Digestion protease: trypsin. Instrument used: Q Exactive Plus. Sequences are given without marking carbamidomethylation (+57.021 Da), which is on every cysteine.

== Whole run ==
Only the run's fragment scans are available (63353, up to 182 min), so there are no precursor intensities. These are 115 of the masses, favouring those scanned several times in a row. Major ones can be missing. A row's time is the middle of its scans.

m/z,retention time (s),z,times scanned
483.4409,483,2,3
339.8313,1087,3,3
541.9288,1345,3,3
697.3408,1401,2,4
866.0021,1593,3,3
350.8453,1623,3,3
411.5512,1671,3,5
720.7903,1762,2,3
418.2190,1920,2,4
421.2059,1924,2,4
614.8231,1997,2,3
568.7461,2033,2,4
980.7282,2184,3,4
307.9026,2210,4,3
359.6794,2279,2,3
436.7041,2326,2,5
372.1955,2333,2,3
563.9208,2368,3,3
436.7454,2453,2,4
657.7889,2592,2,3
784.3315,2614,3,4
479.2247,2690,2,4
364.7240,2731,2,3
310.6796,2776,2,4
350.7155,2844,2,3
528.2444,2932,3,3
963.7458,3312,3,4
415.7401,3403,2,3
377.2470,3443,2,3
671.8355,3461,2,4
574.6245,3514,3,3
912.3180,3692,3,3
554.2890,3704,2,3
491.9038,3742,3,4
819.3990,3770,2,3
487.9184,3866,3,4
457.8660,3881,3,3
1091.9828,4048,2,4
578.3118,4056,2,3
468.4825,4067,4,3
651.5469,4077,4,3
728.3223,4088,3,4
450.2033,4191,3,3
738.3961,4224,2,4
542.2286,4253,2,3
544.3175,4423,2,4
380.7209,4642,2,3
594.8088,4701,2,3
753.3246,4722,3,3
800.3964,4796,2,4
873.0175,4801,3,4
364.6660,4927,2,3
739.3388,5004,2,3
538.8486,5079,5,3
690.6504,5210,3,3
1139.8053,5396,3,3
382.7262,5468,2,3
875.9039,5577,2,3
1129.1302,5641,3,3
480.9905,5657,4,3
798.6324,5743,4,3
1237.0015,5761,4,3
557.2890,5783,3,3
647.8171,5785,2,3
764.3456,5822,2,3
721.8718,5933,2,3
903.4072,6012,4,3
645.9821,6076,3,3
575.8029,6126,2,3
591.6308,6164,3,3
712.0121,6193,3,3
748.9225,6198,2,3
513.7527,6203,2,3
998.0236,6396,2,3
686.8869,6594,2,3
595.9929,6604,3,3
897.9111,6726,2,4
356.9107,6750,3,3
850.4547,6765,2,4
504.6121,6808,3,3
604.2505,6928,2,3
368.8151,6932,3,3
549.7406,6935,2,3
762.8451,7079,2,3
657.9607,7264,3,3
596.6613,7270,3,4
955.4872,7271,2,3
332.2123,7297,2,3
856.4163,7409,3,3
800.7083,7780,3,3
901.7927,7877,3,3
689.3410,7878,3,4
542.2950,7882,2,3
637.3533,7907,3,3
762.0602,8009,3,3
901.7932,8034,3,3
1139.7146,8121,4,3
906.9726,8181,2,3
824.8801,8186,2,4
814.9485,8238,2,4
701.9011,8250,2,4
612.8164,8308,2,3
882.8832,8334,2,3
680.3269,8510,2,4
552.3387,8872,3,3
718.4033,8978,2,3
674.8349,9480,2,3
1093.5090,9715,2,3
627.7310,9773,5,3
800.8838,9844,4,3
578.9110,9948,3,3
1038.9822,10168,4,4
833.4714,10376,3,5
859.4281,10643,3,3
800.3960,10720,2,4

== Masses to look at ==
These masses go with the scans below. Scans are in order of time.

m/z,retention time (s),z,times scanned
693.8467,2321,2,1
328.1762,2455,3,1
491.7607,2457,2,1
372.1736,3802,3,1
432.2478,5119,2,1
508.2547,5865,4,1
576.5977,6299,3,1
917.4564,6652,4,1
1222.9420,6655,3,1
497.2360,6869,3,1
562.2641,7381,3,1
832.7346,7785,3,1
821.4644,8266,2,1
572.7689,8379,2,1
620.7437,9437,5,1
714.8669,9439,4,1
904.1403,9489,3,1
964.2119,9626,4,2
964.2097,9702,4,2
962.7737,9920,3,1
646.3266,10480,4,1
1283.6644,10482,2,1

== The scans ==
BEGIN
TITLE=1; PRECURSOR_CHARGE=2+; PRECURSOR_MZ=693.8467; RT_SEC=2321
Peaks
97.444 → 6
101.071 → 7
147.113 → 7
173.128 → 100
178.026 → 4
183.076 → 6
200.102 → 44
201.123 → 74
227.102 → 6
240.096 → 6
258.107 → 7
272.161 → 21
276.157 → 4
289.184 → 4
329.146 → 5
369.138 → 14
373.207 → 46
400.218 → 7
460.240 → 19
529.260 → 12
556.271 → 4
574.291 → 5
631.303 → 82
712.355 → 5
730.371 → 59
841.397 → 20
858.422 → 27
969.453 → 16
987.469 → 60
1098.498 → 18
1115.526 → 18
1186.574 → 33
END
Candidate sequences:
  SLAQEQVGNSPEK (confidence 99%)
Peak identities: immonium Q at 101.071; y(1) at 147.113; a(2) at 173.128; int(AQ) at 200.102; b(2) at 201.123; int(PE) at 227.102; int(QE-H2O) at 240.096; int(QE) at 258.107; b(3) at 272.161; y(2) at 276.157; int(AQE) at 329.146; y(3) at 373.207; b(4) at 400.218; y(4) at 460.240; b(5) at 529.260; y(5)-H2O at 556.271; y(5) at 574.291; y(6) at 631.303; y(7)-H2O at 712.355; y(7) at 730.371; y(8)-NH3 at 841.397; y(8) at 858.422; y(9)-H2O at 969.453; y(9) at 987.469; y(10)-NH3 at 1098.498; y(10) at 1115.526; y(11) at 1186.574

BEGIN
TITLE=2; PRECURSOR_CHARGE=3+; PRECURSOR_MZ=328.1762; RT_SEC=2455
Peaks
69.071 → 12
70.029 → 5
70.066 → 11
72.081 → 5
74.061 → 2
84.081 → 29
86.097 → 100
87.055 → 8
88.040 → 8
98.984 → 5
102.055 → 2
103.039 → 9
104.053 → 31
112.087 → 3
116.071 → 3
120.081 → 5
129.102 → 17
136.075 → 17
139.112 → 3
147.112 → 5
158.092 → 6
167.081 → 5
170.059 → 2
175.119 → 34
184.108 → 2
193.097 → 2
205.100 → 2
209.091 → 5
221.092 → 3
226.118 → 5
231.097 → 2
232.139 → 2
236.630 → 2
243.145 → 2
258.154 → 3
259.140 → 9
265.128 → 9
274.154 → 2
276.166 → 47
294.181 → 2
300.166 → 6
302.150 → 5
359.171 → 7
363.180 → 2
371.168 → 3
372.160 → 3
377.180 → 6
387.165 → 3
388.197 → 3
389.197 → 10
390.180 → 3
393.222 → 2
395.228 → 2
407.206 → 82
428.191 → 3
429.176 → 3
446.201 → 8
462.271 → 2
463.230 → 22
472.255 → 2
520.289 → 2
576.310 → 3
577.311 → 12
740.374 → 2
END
Candidate sequences:
  NKYGIMTR (confidence 99%)
Peak identities: immonium T at 74.061; immonium K-NH3 at 84.081; immonium L/I at 86.097; a(1) at 87.055; immonium M at 104.053; immonium R-NH3 at 112.087; immonium Y at 136.075; y(1)-NH3 at 158.092; y(1) at 175.119; int(YG-CO) at 193.097; int(YG) at 221.092; b(2)-NH3 at 226.118; b(2) at 243.145; y(2)-H2O at 258.154; y(2)-NH3 at 259.140; y(2) at 276.166; int(GIM) at 302.150; b(3)-H2O at 388.197; y(3)-H2O at 389.197; y(3)-NH3 at 390.180; y(3) at 407.206; b(4)-NH3 at 446.201; int(KYGI) at 462.271; b(4) at 463.230; y(4) at 520.289; b(5) at 576.310; y(5) at 577.311; y(6) at 740.374

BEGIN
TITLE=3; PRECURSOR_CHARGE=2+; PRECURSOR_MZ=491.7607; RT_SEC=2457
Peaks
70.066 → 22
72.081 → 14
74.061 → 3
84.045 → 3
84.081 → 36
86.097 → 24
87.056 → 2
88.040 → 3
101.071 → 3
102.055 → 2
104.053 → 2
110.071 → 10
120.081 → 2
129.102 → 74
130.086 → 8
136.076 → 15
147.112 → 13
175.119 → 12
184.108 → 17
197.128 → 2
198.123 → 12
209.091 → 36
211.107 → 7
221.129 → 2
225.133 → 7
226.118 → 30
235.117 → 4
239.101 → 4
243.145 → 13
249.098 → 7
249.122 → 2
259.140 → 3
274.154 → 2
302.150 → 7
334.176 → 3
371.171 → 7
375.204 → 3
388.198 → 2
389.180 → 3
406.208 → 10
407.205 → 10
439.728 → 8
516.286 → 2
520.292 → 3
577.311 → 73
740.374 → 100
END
The same neutral mass as scan 2, in a different charge state and at about the same time. Recurring here: that scan's b(2), y(1), y(3), y(4), y(5) and y(6).
Candidate sequences:
  NKYGIMTR (confidence 99%)
Peak identities: immonium T at 74.061; immonium K-NH3 at 84.081; immonium L/I at 86.097; a(1) at 87.056; immonium M at 104.053; immonium Y at 136.076; y(1) at 175.119; b(2)-H2O at 225.133; b(2)-NH3 at 226.118; b(2) at 243.145; y(2)-NH3 at 259.140; int(YGI) at 334.176; b(3)-H2O at 388.198; b(3)-NH3 at 389.180; b(3) at 406.208; y(3) at 407.205; y(4) at 520.292; y(5) at 577.311; y(6) at 740.374

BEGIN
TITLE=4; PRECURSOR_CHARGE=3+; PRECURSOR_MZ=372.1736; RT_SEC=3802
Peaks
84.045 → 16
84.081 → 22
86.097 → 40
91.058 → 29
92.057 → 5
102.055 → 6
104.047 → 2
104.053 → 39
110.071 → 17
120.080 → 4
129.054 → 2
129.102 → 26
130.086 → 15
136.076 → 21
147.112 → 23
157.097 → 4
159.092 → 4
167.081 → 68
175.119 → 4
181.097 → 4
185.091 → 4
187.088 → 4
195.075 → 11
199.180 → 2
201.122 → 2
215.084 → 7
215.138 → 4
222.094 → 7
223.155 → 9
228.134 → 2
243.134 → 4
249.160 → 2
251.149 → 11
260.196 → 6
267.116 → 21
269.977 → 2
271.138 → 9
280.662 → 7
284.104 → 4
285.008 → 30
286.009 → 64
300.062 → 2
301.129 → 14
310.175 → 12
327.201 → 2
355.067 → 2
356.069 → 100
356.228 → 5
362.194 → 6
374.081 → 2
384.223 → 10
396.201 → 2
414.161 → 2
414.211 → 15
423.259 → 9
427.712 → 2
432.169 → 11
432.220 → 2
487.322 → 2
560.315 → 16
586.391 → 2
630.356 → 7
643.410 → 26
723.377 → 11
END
Candidate sequences:
  EMMYHIYK (confidence 99%)
Peak identities: immonium E-H2O at 84.045; immonium K-NH3 at 84.081; immonium L/I at 86.097; a(1) at 102.055; immonium M at 104.053; immonium H at 110.071; y(1)-H2O at 129.102; y(1)-NH3 at 130.086; immonium Y at 136.076; y(1) at 147.112; y(4)++ at 280.662; y(2) at 310.175; y(5)++ at 362.194; int(YHI) at 414.211; y(3) at 423.259; y(6)++ at 427.712; int(MYH) at 432.169; y(4) at 560.315; y(5) at 723.377

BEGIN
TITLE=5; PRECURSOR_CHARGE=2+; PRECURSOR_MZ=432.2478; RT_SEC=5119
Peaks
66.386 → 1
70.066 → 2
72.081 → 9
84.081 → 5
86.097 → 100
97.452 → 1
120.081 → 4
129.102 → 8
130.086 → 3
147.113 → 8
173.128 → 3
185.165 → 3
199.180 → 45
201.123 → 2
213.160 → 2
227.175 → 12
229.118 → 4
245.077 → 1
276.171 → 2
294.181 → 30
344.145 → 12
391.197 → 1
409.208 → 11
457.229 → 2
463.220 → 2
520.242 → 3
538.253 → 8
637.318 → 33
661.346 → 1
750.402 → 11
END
Candidate sequences:
  LLVEDFK (confidence 99%)
Peak identities: immonium V at 72.081; immonium K-NH3 at 84.081; immonium L/I at 86.097; immonium F at 120.081; y(1)-H2O at 129.102; y(1)-NH3 at 130.086; y(1) at 147.113; int(LV-CO) at 185.165; a(2) at 199.180; int(VE-CO) at 201.123; int(LV) at 213.160; b(2) at 227.175; int(VE) at 229.118; int(ED) at 245.077; y(2)-H2O at 276.171; y(2) at 294.181; int(VED) at 344.145; y(3)-H2O at 391.197; y(3) at 409.208; int(LVED) at 457.229; y(4)-H2O at 520.242; y(4) at 538.253; y(5) at 637.318; y(6) at 750.402

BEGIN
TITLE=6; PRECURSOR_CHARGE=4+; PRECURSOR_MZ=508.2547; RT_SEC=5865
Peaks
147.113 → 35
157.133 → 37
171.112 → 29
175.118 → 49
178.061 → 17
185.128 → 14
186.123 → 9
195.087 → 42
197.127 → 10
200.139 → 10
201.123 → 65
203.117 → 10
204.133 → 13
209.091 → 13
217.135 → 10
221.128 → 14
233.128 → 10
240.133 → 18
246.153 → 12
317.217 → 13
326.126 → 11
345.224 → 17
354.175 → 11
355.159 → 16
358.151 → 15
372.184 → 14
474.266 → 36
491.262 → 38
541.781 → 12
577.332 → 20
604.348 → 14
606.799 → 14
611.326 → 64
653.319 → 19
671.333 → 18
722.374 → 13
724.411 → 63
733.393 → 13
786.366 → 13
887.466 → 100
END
Candidate sequences:
  KENPTTFMGHYLHEVAR (confidence 99%)
Peak identities: int(VA) at 171.112; y(1) at 175.118; int(GH) at 195.087; b(2)-H2O at 240.133; y(2) at 246.153; int(MGH) at 326.126; y(3) at 345.224; b(3)-H2O at 354.175; b(3)-NH3 at 355.159; int(GHY) at 358.151; b(3) at 372.184; y(4) at 474.266; y(10)++ at 606.799; y(5) at 611.326; b(6)-H2O at 653.319; b(6) at 671.333; y(6) at 724.411; y(7) at 887.466

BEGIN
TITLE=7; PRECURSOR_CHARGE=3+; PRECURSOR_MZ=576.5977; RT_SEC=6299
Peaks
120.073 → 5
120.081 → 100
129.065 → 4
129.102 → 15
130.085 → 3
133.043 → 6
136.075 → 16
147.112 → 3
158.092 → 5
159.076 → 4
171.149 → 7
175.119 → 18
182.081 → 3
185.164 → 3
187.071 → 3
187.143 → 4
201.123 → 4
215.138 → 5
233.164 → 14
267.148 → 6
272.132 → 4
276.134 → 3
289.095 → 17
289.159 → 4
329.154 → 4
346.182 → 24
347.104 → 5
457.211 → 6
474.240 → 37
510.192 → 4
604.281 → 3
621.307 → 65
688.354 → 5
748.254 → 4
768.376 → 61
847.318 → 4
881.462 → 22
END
Candidate sequences:
  GECQSEGVLFFQGNR (confidence 99%)
Peak identities: immonium F at 120.081; immonium C(cam) at 133.043; y(1)-NH3 at 158.092; a(2) at 159.076; y(1) at 175.119; b(2) at 187.071; y(2)-NH3 at 272.132; int(FQ) at 276.134; int(CQ) at 289.095; y(2) at 289.159; y(3)-NH3 at 329.154; y(3) at 346.182; b(3) at 347.104; y(4)-NH3 at 457.211; y(4) at 474.240; y(5)-NH3 at 604.281; y(5) at 621.307; b(7) at 748.254; y(6) at 768.376; b(8) at 847.318; y(7) at 881.462

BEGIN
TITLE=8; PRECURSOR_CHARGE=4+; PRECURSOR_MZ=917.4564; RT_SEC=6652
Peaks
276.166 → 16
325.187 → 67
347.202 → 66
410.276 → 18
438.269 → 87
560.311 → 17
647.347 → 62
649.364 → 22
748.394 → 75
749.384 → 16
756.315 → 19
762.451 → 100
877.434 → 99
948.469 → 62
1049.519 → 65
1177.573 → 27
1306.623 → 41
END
Candidate sequences:
  IPNIPNIPNSSGNAQSPTVSGNSIEQTAETSNVATR via the M+1 peak (confidence 85%)
Peak identities: y(2) at 276.166; b(3) at 325.187; y(3) at 347.202; a(4) at 410.276; b(4) at 438.269; y(5) at 560.311; y(6) at 647.347; b(6) at 649.364; y(7) at 748.394; b(7) at 762.451; y(8) at 877.434; y(9) at 948.469; y(10) at 1049.519; y(11) at 1177.573; y(12) at 1306.623

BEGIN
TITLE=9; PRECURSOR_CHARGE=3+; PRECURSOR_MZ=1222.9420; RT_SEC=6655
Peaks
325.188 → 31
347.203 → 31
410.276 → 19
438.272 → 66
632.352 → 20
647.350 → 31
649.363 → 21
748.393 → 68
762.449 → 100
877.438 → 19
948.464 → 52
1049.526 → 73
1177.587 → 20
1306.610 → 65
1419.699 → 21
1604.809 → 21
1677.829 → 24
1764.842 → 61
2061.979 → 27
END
Candidate sequences:
  IPNIPNIPNSSGNAQSPTVSGNSIEQTAETSNVATR via the M+1 peak (confidence 90%)
Peak identities: b(3) at 325.188; y(3) at 347.203; a(4) at 410.276; b(4) at 438.272; b(6)-NH3 at 632.352; y(6) at 647.350; b(6) at 649.363; y(7) at 748.393; b(7) at 762.449; y(8) at 877.438; y(9) at 948.464; y(10) at 1049.526; y(11) at 1177.587; y(12) at 1306.610; y(13) at 1419.699; b(16) at 1604.809; y(16) at 1677.829; y(17) at 1764.842; y(20) at 2061.979

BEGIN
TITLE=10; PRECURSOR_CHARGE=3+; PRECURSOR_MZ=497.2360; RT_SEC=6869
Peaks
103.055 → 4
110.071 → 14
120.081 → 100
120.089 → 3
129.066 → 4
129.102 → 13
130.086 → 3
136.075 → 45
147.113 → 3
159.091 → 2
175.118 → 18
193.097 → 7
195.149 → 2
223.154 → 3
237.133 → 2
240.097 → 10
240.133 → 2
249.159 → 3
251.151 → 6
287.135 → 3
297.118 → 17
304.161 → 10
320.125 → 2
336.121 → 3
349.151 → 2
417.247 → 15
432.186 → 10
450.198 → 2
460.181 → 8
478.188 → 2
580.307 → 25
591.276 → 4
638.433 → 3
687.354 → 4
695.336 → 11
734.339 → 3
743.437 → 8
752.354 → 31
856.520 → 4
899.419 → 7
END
Candidate sequences:
  EQGYIFGDYIER (confidence 99%)
Peak identities: immonium F at 120.081; immonium Y at 136.075; y(1) at 175.118; b(2)-H2O at 240.097; a(3) at 287.135; b(3)-H2O at 297.118; y(2) at 304.161; int(FGD) at 320.125; int(GDY) at 336.121; int(QGY) at 349.151; y(3) at 417.247; a(4) at 450.198; b(4)-H2O at 460.181; b(4) at 478.188; y(4) at 580.307; b(5) at 591.276; y(5) at 695.336; y(6)-H2O at 734.339; y(6) at 752.354; y(7) at 899.419

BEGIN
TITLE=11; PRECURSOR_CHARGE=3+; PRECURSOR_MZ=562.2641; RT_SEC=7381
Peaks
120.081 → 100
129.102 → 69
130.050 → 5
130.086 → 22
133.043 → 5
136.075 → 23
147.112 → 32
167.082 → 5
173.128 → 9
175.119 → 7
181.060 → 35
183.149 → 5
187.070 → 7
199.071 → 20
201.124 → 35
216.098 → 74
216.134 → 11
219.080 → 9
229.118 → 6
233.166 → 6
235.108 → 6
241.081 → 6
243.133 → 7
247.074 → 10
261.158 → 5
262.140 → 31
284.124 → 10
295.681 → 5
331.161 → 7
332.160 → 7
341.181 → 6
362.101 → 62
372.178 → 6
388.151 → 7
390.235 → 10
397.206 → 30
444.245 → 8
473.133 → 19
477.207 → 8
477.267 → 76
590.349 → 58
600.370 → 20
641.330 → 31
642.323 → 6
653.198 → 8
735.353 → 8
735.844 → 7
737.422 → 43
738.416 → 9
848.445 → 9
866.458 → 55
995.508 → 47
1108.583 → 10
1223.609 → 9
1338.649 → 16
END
Candidate sequences:
  SQMDDLEEFLSKDK (confidence 99%)
Peak identities: immonium F at 120.081; y(1)-H2O at 129.102; y(1)-NH3 at 130.086; y(1) at 147.112; int(LS-CO) at 173.128; b(2)-NH3 at 199.071; int(LS) at 201.124; b(2) at 216.098; int(SK) at 216.134; int(MD-CO) at 219.080; int(DL) at 229.118; int(FL-CO) at 233.166; int(LE) at 243.133; int(MD) at 247.074; int(FL) at 261.158; y(2) at 262.140; y(5)++ at 295.681; int(SKD) at 331.161; int(MDD) at 362.101; int(LEE) at 372.178; y(3) at 390.235; int(LSKD) at 444.245; y(4) at 477.267; y(5) at 590.349; y(12)++ at 735.353; y(6) at 737.422; y(7)-H2O at 848.445; y(7) at 866.458; y(8) at 995.508; y(9) at 1108.583; y(10) at 1223.609; y(11) at 1338.649

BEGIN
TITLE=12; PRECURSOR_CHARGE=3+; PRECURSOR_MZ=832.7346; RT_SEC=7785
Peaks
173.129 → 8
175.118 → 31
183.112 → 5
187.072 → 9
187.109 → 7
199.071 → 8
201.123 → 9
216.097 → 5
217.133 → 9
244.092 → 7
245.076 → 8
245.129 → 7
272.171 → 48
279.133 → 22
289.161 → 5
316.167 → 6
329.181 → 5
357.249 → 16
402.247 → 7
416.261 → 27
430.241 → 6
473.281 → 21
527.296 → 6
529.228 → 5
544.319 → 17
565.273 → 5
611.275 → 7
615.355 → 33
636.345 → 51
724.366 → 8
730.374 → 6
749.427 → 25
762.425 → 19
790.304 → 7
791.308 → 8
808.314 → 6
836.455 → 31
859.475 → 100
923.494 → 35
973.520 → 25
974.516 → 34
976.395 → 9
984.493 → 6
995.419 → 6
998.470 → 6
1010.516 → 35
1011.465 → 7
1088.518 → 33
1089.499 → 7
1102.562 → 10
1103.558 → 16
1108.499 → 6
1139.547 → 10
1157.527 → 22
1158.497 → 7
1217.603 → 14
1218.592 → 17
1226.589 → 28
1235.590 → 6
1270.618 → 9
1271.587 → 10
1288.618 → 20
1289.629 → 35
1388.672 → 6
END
Candidate sequences:
  SASDIHIDNGFLSESSSIYALNR (confidence 99%)
Peak identities: y(1) at 175.118; y(2) at 289.161; y(3) at 402.247; y(4) at 473.281; b(6) at 611.275; y(5) at 636.345; b(7) at 724.366; y(6) at 749.427; y(7) at 836.455; y(8) at 923.494; y(9) at 1010.516; y(10) at 1139.547; b(11) at 1157.527; y(11) at 1226.589; b(12) at 1270.618

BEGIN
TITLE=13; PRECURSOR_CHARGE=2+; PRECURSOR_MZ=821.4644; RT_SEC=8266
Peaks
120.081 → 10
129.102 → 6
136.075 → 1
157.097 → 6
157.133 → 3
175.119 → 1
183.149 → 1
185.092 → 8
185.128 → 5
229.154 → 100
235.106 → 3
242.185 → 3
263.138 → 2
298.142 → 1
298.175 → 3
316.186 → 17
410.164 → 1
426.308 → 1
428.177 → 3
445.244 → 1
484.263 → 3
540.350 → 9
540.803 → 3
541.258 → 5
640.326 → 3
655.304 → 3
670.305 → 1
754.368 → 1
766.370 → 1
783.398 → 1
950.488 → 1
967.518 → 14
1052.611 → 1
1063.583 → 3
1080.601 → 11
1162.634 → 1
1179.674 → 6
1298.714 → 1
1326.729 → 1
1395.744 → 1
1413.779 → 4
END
Candidate sequences:
  LALKNPDTNIVFSPL (confidence 99%)
Peak identities: immonium F at 120.081; int(SP-CO) at 157.097; a(2) at 157.133; int(SP) at 185.092; b(2) at 185.128; y(2) at 229.154; int(FS) at 235.106; int(LK) at 242.185; y(3)-H2O at 298.175; y(3) at 316.186; b(4) at 426.308; int(NPDT) at 428.177; y(4)-H2O at 445.244; b(9)++ at 484.263; b(5) at 540.350; b(10)++ at 540.803; int(PDTNI) at 541.258; int(PDTNIV) at 640.326; b(9)-NH3 at 950.488; b(9) at 967.518; a(10) at 1052.611; b(10)-NH3 at 1063.583; b(10) at 1080.601; b(11)-NH3 at 1162.634; b(11) at 1179.674; b(12) at 1326.729; b(13)-H2O at 1395.744; b(13) at 1413.779

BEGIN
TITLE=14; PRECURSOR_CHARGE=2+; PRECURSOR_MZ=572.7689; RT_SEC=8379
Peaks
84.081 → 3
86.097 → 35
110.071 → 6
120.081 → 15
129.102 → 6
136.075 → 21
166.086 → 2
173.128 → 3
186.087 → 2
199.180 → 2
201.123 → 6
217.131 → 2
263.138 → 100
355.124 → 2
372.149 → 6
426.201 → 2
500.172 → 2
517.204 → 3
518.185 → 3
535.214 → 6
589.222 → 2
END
Candidate sequences:
  LSFDNAAYPF (confidence 60%)
Peak identities: immonium L/I at 86.097; immonium F at 120.081; immonium Y at 136.075; y(1) at 166.086; a(2) at 173.128; int(NA) at 186.087; b(2) at 201.123; y(2) at 263.138; int(DNAA) at 372.149; y(3) at 426.201

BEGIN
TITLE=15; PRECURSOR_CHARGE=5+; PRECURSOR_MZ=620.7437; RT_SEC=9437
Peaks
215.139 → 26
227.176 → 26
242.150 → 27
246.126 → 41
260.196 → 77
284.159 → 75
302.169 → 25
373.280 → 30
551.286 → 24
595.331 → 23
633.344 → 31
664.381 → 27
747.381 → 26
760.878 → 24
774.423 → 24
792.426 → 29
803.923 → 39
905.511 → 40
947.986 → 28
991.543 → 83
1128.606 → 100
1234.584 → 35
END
Candidate sequences:
  STLLQVHVSQLSSLLDLHHFDQEVILK (confidence 90%)
Peak identities: int(TL) at 215.139; int(LL) at 227.176; int(LQ) at 242.150; y(2) at 260.196; b(3)-H2O at 284.159; b(3) at 302.169; y(3) at 373.280; b(11)-NH3++ at 595.331; y(10)++ at 633.344; y(12)++ at 747.381; y(20)+++ at 774.423; y(13)++ at 803.923; y(8) at 991.543; y(9) at 1128.606

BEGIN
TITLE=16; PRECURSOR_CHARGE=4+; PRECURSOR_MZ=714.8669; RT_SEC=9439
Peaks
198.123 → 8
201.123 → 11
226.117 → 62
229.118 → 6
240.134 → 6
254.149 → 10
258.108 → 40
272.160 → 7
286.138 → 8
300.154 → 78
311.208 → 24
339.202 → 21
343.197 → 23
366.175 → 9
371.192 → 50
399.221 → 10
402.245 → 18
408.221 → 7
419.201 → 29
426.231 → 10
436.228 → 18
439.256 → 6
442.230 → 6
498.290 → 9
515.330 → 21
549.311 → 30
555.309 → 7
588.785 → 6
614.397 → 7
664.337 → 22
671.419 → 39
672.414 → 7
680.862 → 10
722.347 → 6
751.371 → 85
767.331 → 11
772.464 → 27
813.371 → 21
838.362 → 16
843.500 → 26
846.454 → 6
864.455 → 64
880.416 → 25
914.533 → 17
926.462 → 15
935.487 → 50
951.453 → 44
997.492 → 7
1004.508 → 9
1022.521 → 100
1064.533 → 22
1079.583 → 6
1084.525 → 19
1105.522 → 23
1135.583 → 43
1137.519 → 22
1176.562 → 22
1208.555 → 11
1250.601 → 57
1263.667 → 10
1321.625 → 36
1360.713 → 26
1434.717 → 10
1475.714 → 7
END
Candidate sequences: unidentified

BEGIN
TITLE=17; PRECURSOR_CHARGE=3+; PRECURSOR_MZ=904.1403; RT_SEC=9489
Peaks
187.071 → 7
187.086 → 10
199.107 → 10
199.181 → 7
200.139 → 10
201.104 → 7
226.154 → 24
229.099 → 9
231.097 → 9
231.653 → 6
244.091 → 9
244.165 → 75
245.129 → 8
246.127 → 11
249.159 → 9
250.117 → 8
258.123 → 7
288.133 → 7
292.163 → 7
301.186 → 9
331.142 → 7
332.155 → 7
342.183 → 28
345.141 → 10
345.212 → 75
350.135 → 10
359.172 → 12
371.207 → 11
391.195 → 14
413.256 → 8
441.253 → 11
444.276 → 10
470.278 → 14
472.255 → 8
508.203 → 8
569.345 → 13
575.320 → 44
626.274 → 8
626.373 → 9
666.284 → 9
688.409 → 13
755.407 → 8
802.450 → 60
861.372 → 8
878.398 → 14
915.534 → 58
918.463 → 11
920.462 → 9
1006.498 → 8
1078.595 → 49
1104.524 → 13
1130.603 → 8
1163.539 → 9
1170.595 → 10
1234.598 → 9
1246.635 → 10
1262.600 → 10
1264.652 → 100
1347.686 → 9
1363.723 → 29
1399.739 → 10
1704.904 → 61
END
Candidate sequences:
  IAWTENYKPMLVGEYLNIMVTPK (confidence 99%)
Peak identities: int(GE) at 187.071; int(TP) at 199.107; int(PM-CO) at 201.104; y(2)-H2O at 226.154; int(PM) at 229.099; int(TE) at 231.097; int(EN) at 244.091; y(2) at 244.165; int(AW) at 258.123; int(WT) at 288.133; int(YK) at 292.163; int(PML) at 342.183; int(TEN) at 345.141; y(3) at 345.212; int(GEY) at 350.135; int(AWT) at 359.172; b(3) at 371.207; int(YLN) at 391.195; int(PMLV) at 441.253; y(4) at 444.276; int(KPML) at 470.278; b(4) at 472.255; int(TENY) at 508.203; y(5) at 575.320; y(6) at 688.409; y(7) at 802.450; b(7)-NH3 at 861.372; b(7) at 878.398; y(8) at 915.534; b(8) at 1006.498; y(9) at 1078.595; y(20)++ at 1170.595; b(10) at 1234.598; y(11)-H2O at 1246.635; y(11) at 1264.652; b(11) at 1347.686; y(12) at 1363.723; y(15) at 1704.904

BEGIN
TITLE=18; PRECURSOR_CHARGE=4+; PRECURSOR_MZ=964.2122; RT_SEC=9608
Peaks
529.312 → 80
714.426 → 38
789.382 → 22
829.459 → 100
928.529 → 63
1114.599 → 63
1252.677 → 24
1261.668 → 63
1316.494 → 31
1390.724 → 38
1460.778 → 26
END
Candidate sequences:
  GMEEYLSPVHLCTTWESSSGIVEFWVN[+0.9840]GKPWVK (confidence 60%)
Peak identities: y(4) at 529.312; y(6) at 714.426; y(7) at 829.459; y(8) at 928.529; y(9) at 1114.599; y(10) at 1261.668; y(11) at 1390.724

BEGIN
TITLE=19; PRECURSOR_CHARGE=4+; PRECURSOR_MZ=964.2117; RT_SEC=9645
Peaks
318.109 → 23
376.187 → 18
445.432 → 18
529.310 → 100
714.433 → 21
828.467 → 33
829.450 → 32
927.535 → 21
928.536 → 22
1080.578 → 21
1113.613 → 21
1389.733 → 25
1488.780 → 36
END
Candidate sequences:
  GMEEYLSPVHLCTTWESSSGIVEFWVNGKPWVK via the M+1 peak (confidence 90%)
Peak identities: b(3) at 318.109; int(VEF) at 376.187; y(4) at 529.310; y(6) at 714.433; y(7) at 828.467; y(8) at 927.535; y(8) isotope at 928.536; y(9) at 1113.613; y(11) at 1389.733; y(12) at 1488.780

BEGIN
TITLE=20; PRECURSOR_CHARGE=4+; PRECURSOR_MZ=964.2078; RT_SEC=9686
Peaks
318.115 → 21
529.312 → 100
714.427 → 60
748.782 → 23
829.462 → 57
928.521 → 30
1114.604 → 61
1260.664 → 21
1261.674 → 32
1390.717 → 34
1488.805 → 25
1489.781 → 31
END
Candidate sequences:
  GMEEYLSPVHLCTTWESSSGIVEFWVN[+0.9840]GKPWVK (confidence 90%)
Peak identities: b(3) at 318.115; y(4) at 529.312; y(6) at 714.427; y(7) at 829.462; y(8) at 928.521; y(9) at 1114.604; y(10) at 1261.674; y(11) at 1390.717; y(12) at 1489.781

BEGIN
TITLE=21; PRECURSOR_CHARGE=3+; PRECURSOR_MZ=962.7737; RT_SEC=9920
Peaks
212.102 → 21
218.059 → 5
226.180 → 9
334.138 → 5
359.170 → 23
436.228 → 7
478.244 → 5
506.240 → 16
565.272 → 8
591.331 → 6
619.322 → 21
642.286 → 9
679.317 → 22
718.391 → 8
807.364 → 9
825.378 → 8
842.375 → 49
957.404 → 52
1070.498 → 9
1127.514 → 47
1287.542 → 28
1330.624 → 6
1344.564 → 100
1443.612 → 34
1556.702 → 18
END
Candidate sequences:
  ADFTGFSVPNFFLVGCGLDYNENFR (confidence 99%)
Peak identities: int(PN) at 212.102; int(GC) at 218.059; b(3) at 334.138; int(PNF) at 359.170; y(3) at 436.228; int(PNFF) at 506.240; y(4) at 565.272; int(PNFFL) at 619.322; y(5) at 679.317; int(PNFFLV) at 718.391; b(8)-H2O at 807.364; b(8) at 825.378; y(6) at 842.375; y(7) at 957.404; y(8) at 1070.498; y(9) at 1127.514; y(10) at 1287.542; b(12) at 1330.624; y(11) at 1344.564; y(12) at 1443.612; y(13) at 1556.702

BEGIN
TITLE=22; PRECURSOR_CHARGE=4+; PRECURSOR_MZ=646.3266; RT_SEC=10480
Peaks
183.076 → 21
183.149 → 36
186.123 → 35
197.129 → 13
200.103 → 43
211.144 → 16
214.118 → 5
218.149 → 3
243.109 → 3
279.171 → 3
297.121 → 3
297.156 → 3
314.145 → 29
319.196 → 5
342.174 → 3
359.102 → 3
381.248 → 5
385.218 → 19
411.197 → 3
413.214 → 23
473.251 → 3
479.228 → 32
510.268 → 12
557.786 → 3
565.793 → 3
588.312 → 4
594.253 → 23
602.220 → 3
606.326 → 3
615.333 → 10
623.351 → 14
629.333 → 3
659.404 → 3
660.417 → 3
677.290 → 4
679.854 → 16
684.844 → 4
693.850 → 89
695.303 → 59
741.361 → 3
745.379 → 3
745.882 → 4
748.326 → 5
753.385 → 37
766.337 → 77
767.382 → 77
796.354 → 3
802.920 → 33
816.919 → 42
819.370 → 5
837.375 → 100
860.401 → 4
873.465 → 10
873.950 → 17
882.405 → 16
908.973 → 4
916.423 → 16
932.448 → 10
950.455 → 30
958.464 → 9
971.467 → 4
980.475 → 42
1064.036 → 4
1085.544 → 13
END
Candidate sequences:
  AQNVPLPVSTLVEFVIAATDCTAK plus a calcium ion in place of two protons (+37.947 Da), site not determined (confidence 90%)
Peak identities: b(2)-NH3 at 183.076; int(PL-CO) at 183.149; int(NV-CO) at 186.123; int(VP) at 197.129; b(2) at 200.103; int(PL) at 211.144; int(NV) at 214.118; y(2) at 218.149; int(QN) at 243.109; b(3)-NH3 at 297.121; b(3) at 314.145; y(3) at 319.196; int(QNV) at 342.174; a(4) at 385.218; b(4) at 413.214; y(4) at 479.228; b(5) at 510.268; y(5) at 594.253; b(6)-NH3 at 606.326; b(6) at 623.351; y(6)-H2O at 677.290; y(6) at 695.303; y(7)-H2O at 748.326; y(7) at 766.337; y(8)-H2O at 819.370; y(8) at 837.375; y(16)++ at 882.405; y(9)-H2O at 932.448; y(9) at 950.455; y(18)-H2O++ at 971.467; y(18)++ at 980.475; y(20)++ at 1085.544

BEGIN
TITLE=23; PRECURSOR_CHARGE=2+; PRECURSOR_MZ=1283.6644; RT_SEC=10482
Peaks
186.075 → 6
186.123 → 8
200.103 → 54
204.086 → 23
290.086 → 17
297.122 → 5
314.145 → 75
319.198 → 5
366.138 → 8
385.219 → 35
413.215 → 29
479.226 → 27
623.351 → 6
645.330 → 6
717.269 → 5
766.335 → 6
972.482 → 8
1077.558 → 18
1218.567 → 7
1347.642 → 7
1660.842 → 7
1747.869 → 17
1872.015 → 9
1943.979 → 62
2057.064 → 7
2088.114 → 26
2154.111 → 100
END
Compared with scan 22, this peptide measures about 15.96 Da lighter. Recurring here: scan 22's b(2), b(3), b(4), b(6), y(3), y(4) and y(7). Moved by the same mass, divided by the ion's charge: scan 22's y(18)++ to 972.482, y(20)++ to 1077.558.
Candidate sequences:
  AQNVPLPVSTLVEFVIAATDCTAK with a sodium ion in place of a proton (+21.982 Da) (unlocalised) (confidence 90%)
Peak identities: b(2) at 200.103; b(3)-NH3 at 297.122; b(3) at 314.145; y(3) at 319.198; a(4) at 385.219; b(4) at 413.215; y(4) at 479.226; b(6) at 623.351; y(7) at 766.335; y(18)++ at 972.482; y(20)++ at 1077.558; y(12) at 1347.642; y(15) at 1660.842; y(16) at 1747.869; b(18) at 1872.015; y(18) at 1943.979; y(19) at 2057.064; b(20) at 2088.114; y(20) at 2154.111

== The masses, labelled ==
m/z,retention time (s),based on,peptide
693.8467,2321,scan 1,SLAQEQVGNSPEK
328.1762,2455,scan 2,NKYGIMTR
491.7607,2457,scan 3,NKYGIMTR
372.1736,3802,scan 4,EMMYHIYK
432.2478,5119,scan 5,LLVEDFK
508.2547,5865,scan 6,KENPTTFMGHYLHEVAR
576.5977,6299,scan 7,GECQSEGVLFFQGNR
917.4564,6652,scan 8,IPNIPNIPNSSGNAQSPTVSGNSIEQTAETSNVATR via the M+1 peak
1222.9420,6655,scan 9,IPNIPNIPNSSGNAQSPTVSGNSIEQTAETSNVATR via the M+1 peak
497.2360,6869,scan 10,EQGYIFGDYIER
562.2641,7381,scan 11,SQMDDLEEFLSKDK
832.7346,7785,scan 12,SASDIHIDNGFLSESSSIYALNR
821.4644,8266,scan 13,LALKNPDTNIVFSPL
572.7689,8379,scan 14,LSFDNAAYPF (uncertain)
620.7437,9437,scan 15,STLLQVHVSQLSSLLDLHHFDQEVILK
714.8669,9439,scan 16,no label
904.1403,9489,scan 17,IAWTENYKPMLVGEYLNIMVTPK
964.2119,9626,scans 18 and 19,GMEEYLSPVHLCTTWESSSGIVEFWVNGKPWVK via the M+1 peak
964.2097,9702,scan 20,GMEEYLSPVHLCTTWESSSGIVEFWVN[+0.9840]GKPWVK
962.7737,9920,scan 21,ADFTGFSVPNFFLVGCGLDYNENFR
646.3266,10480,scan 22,"AQNVPLPVSTLVEFVIAATDCTAK plus a calcium ion in place of two protons (+37.947 Da), site not determined"
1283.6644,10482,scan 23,"AQNVPLPVSTLVEFVIAATDCTAK and a sodium ion in place of a proton (+21.982 Da), position not fixed by the fragments"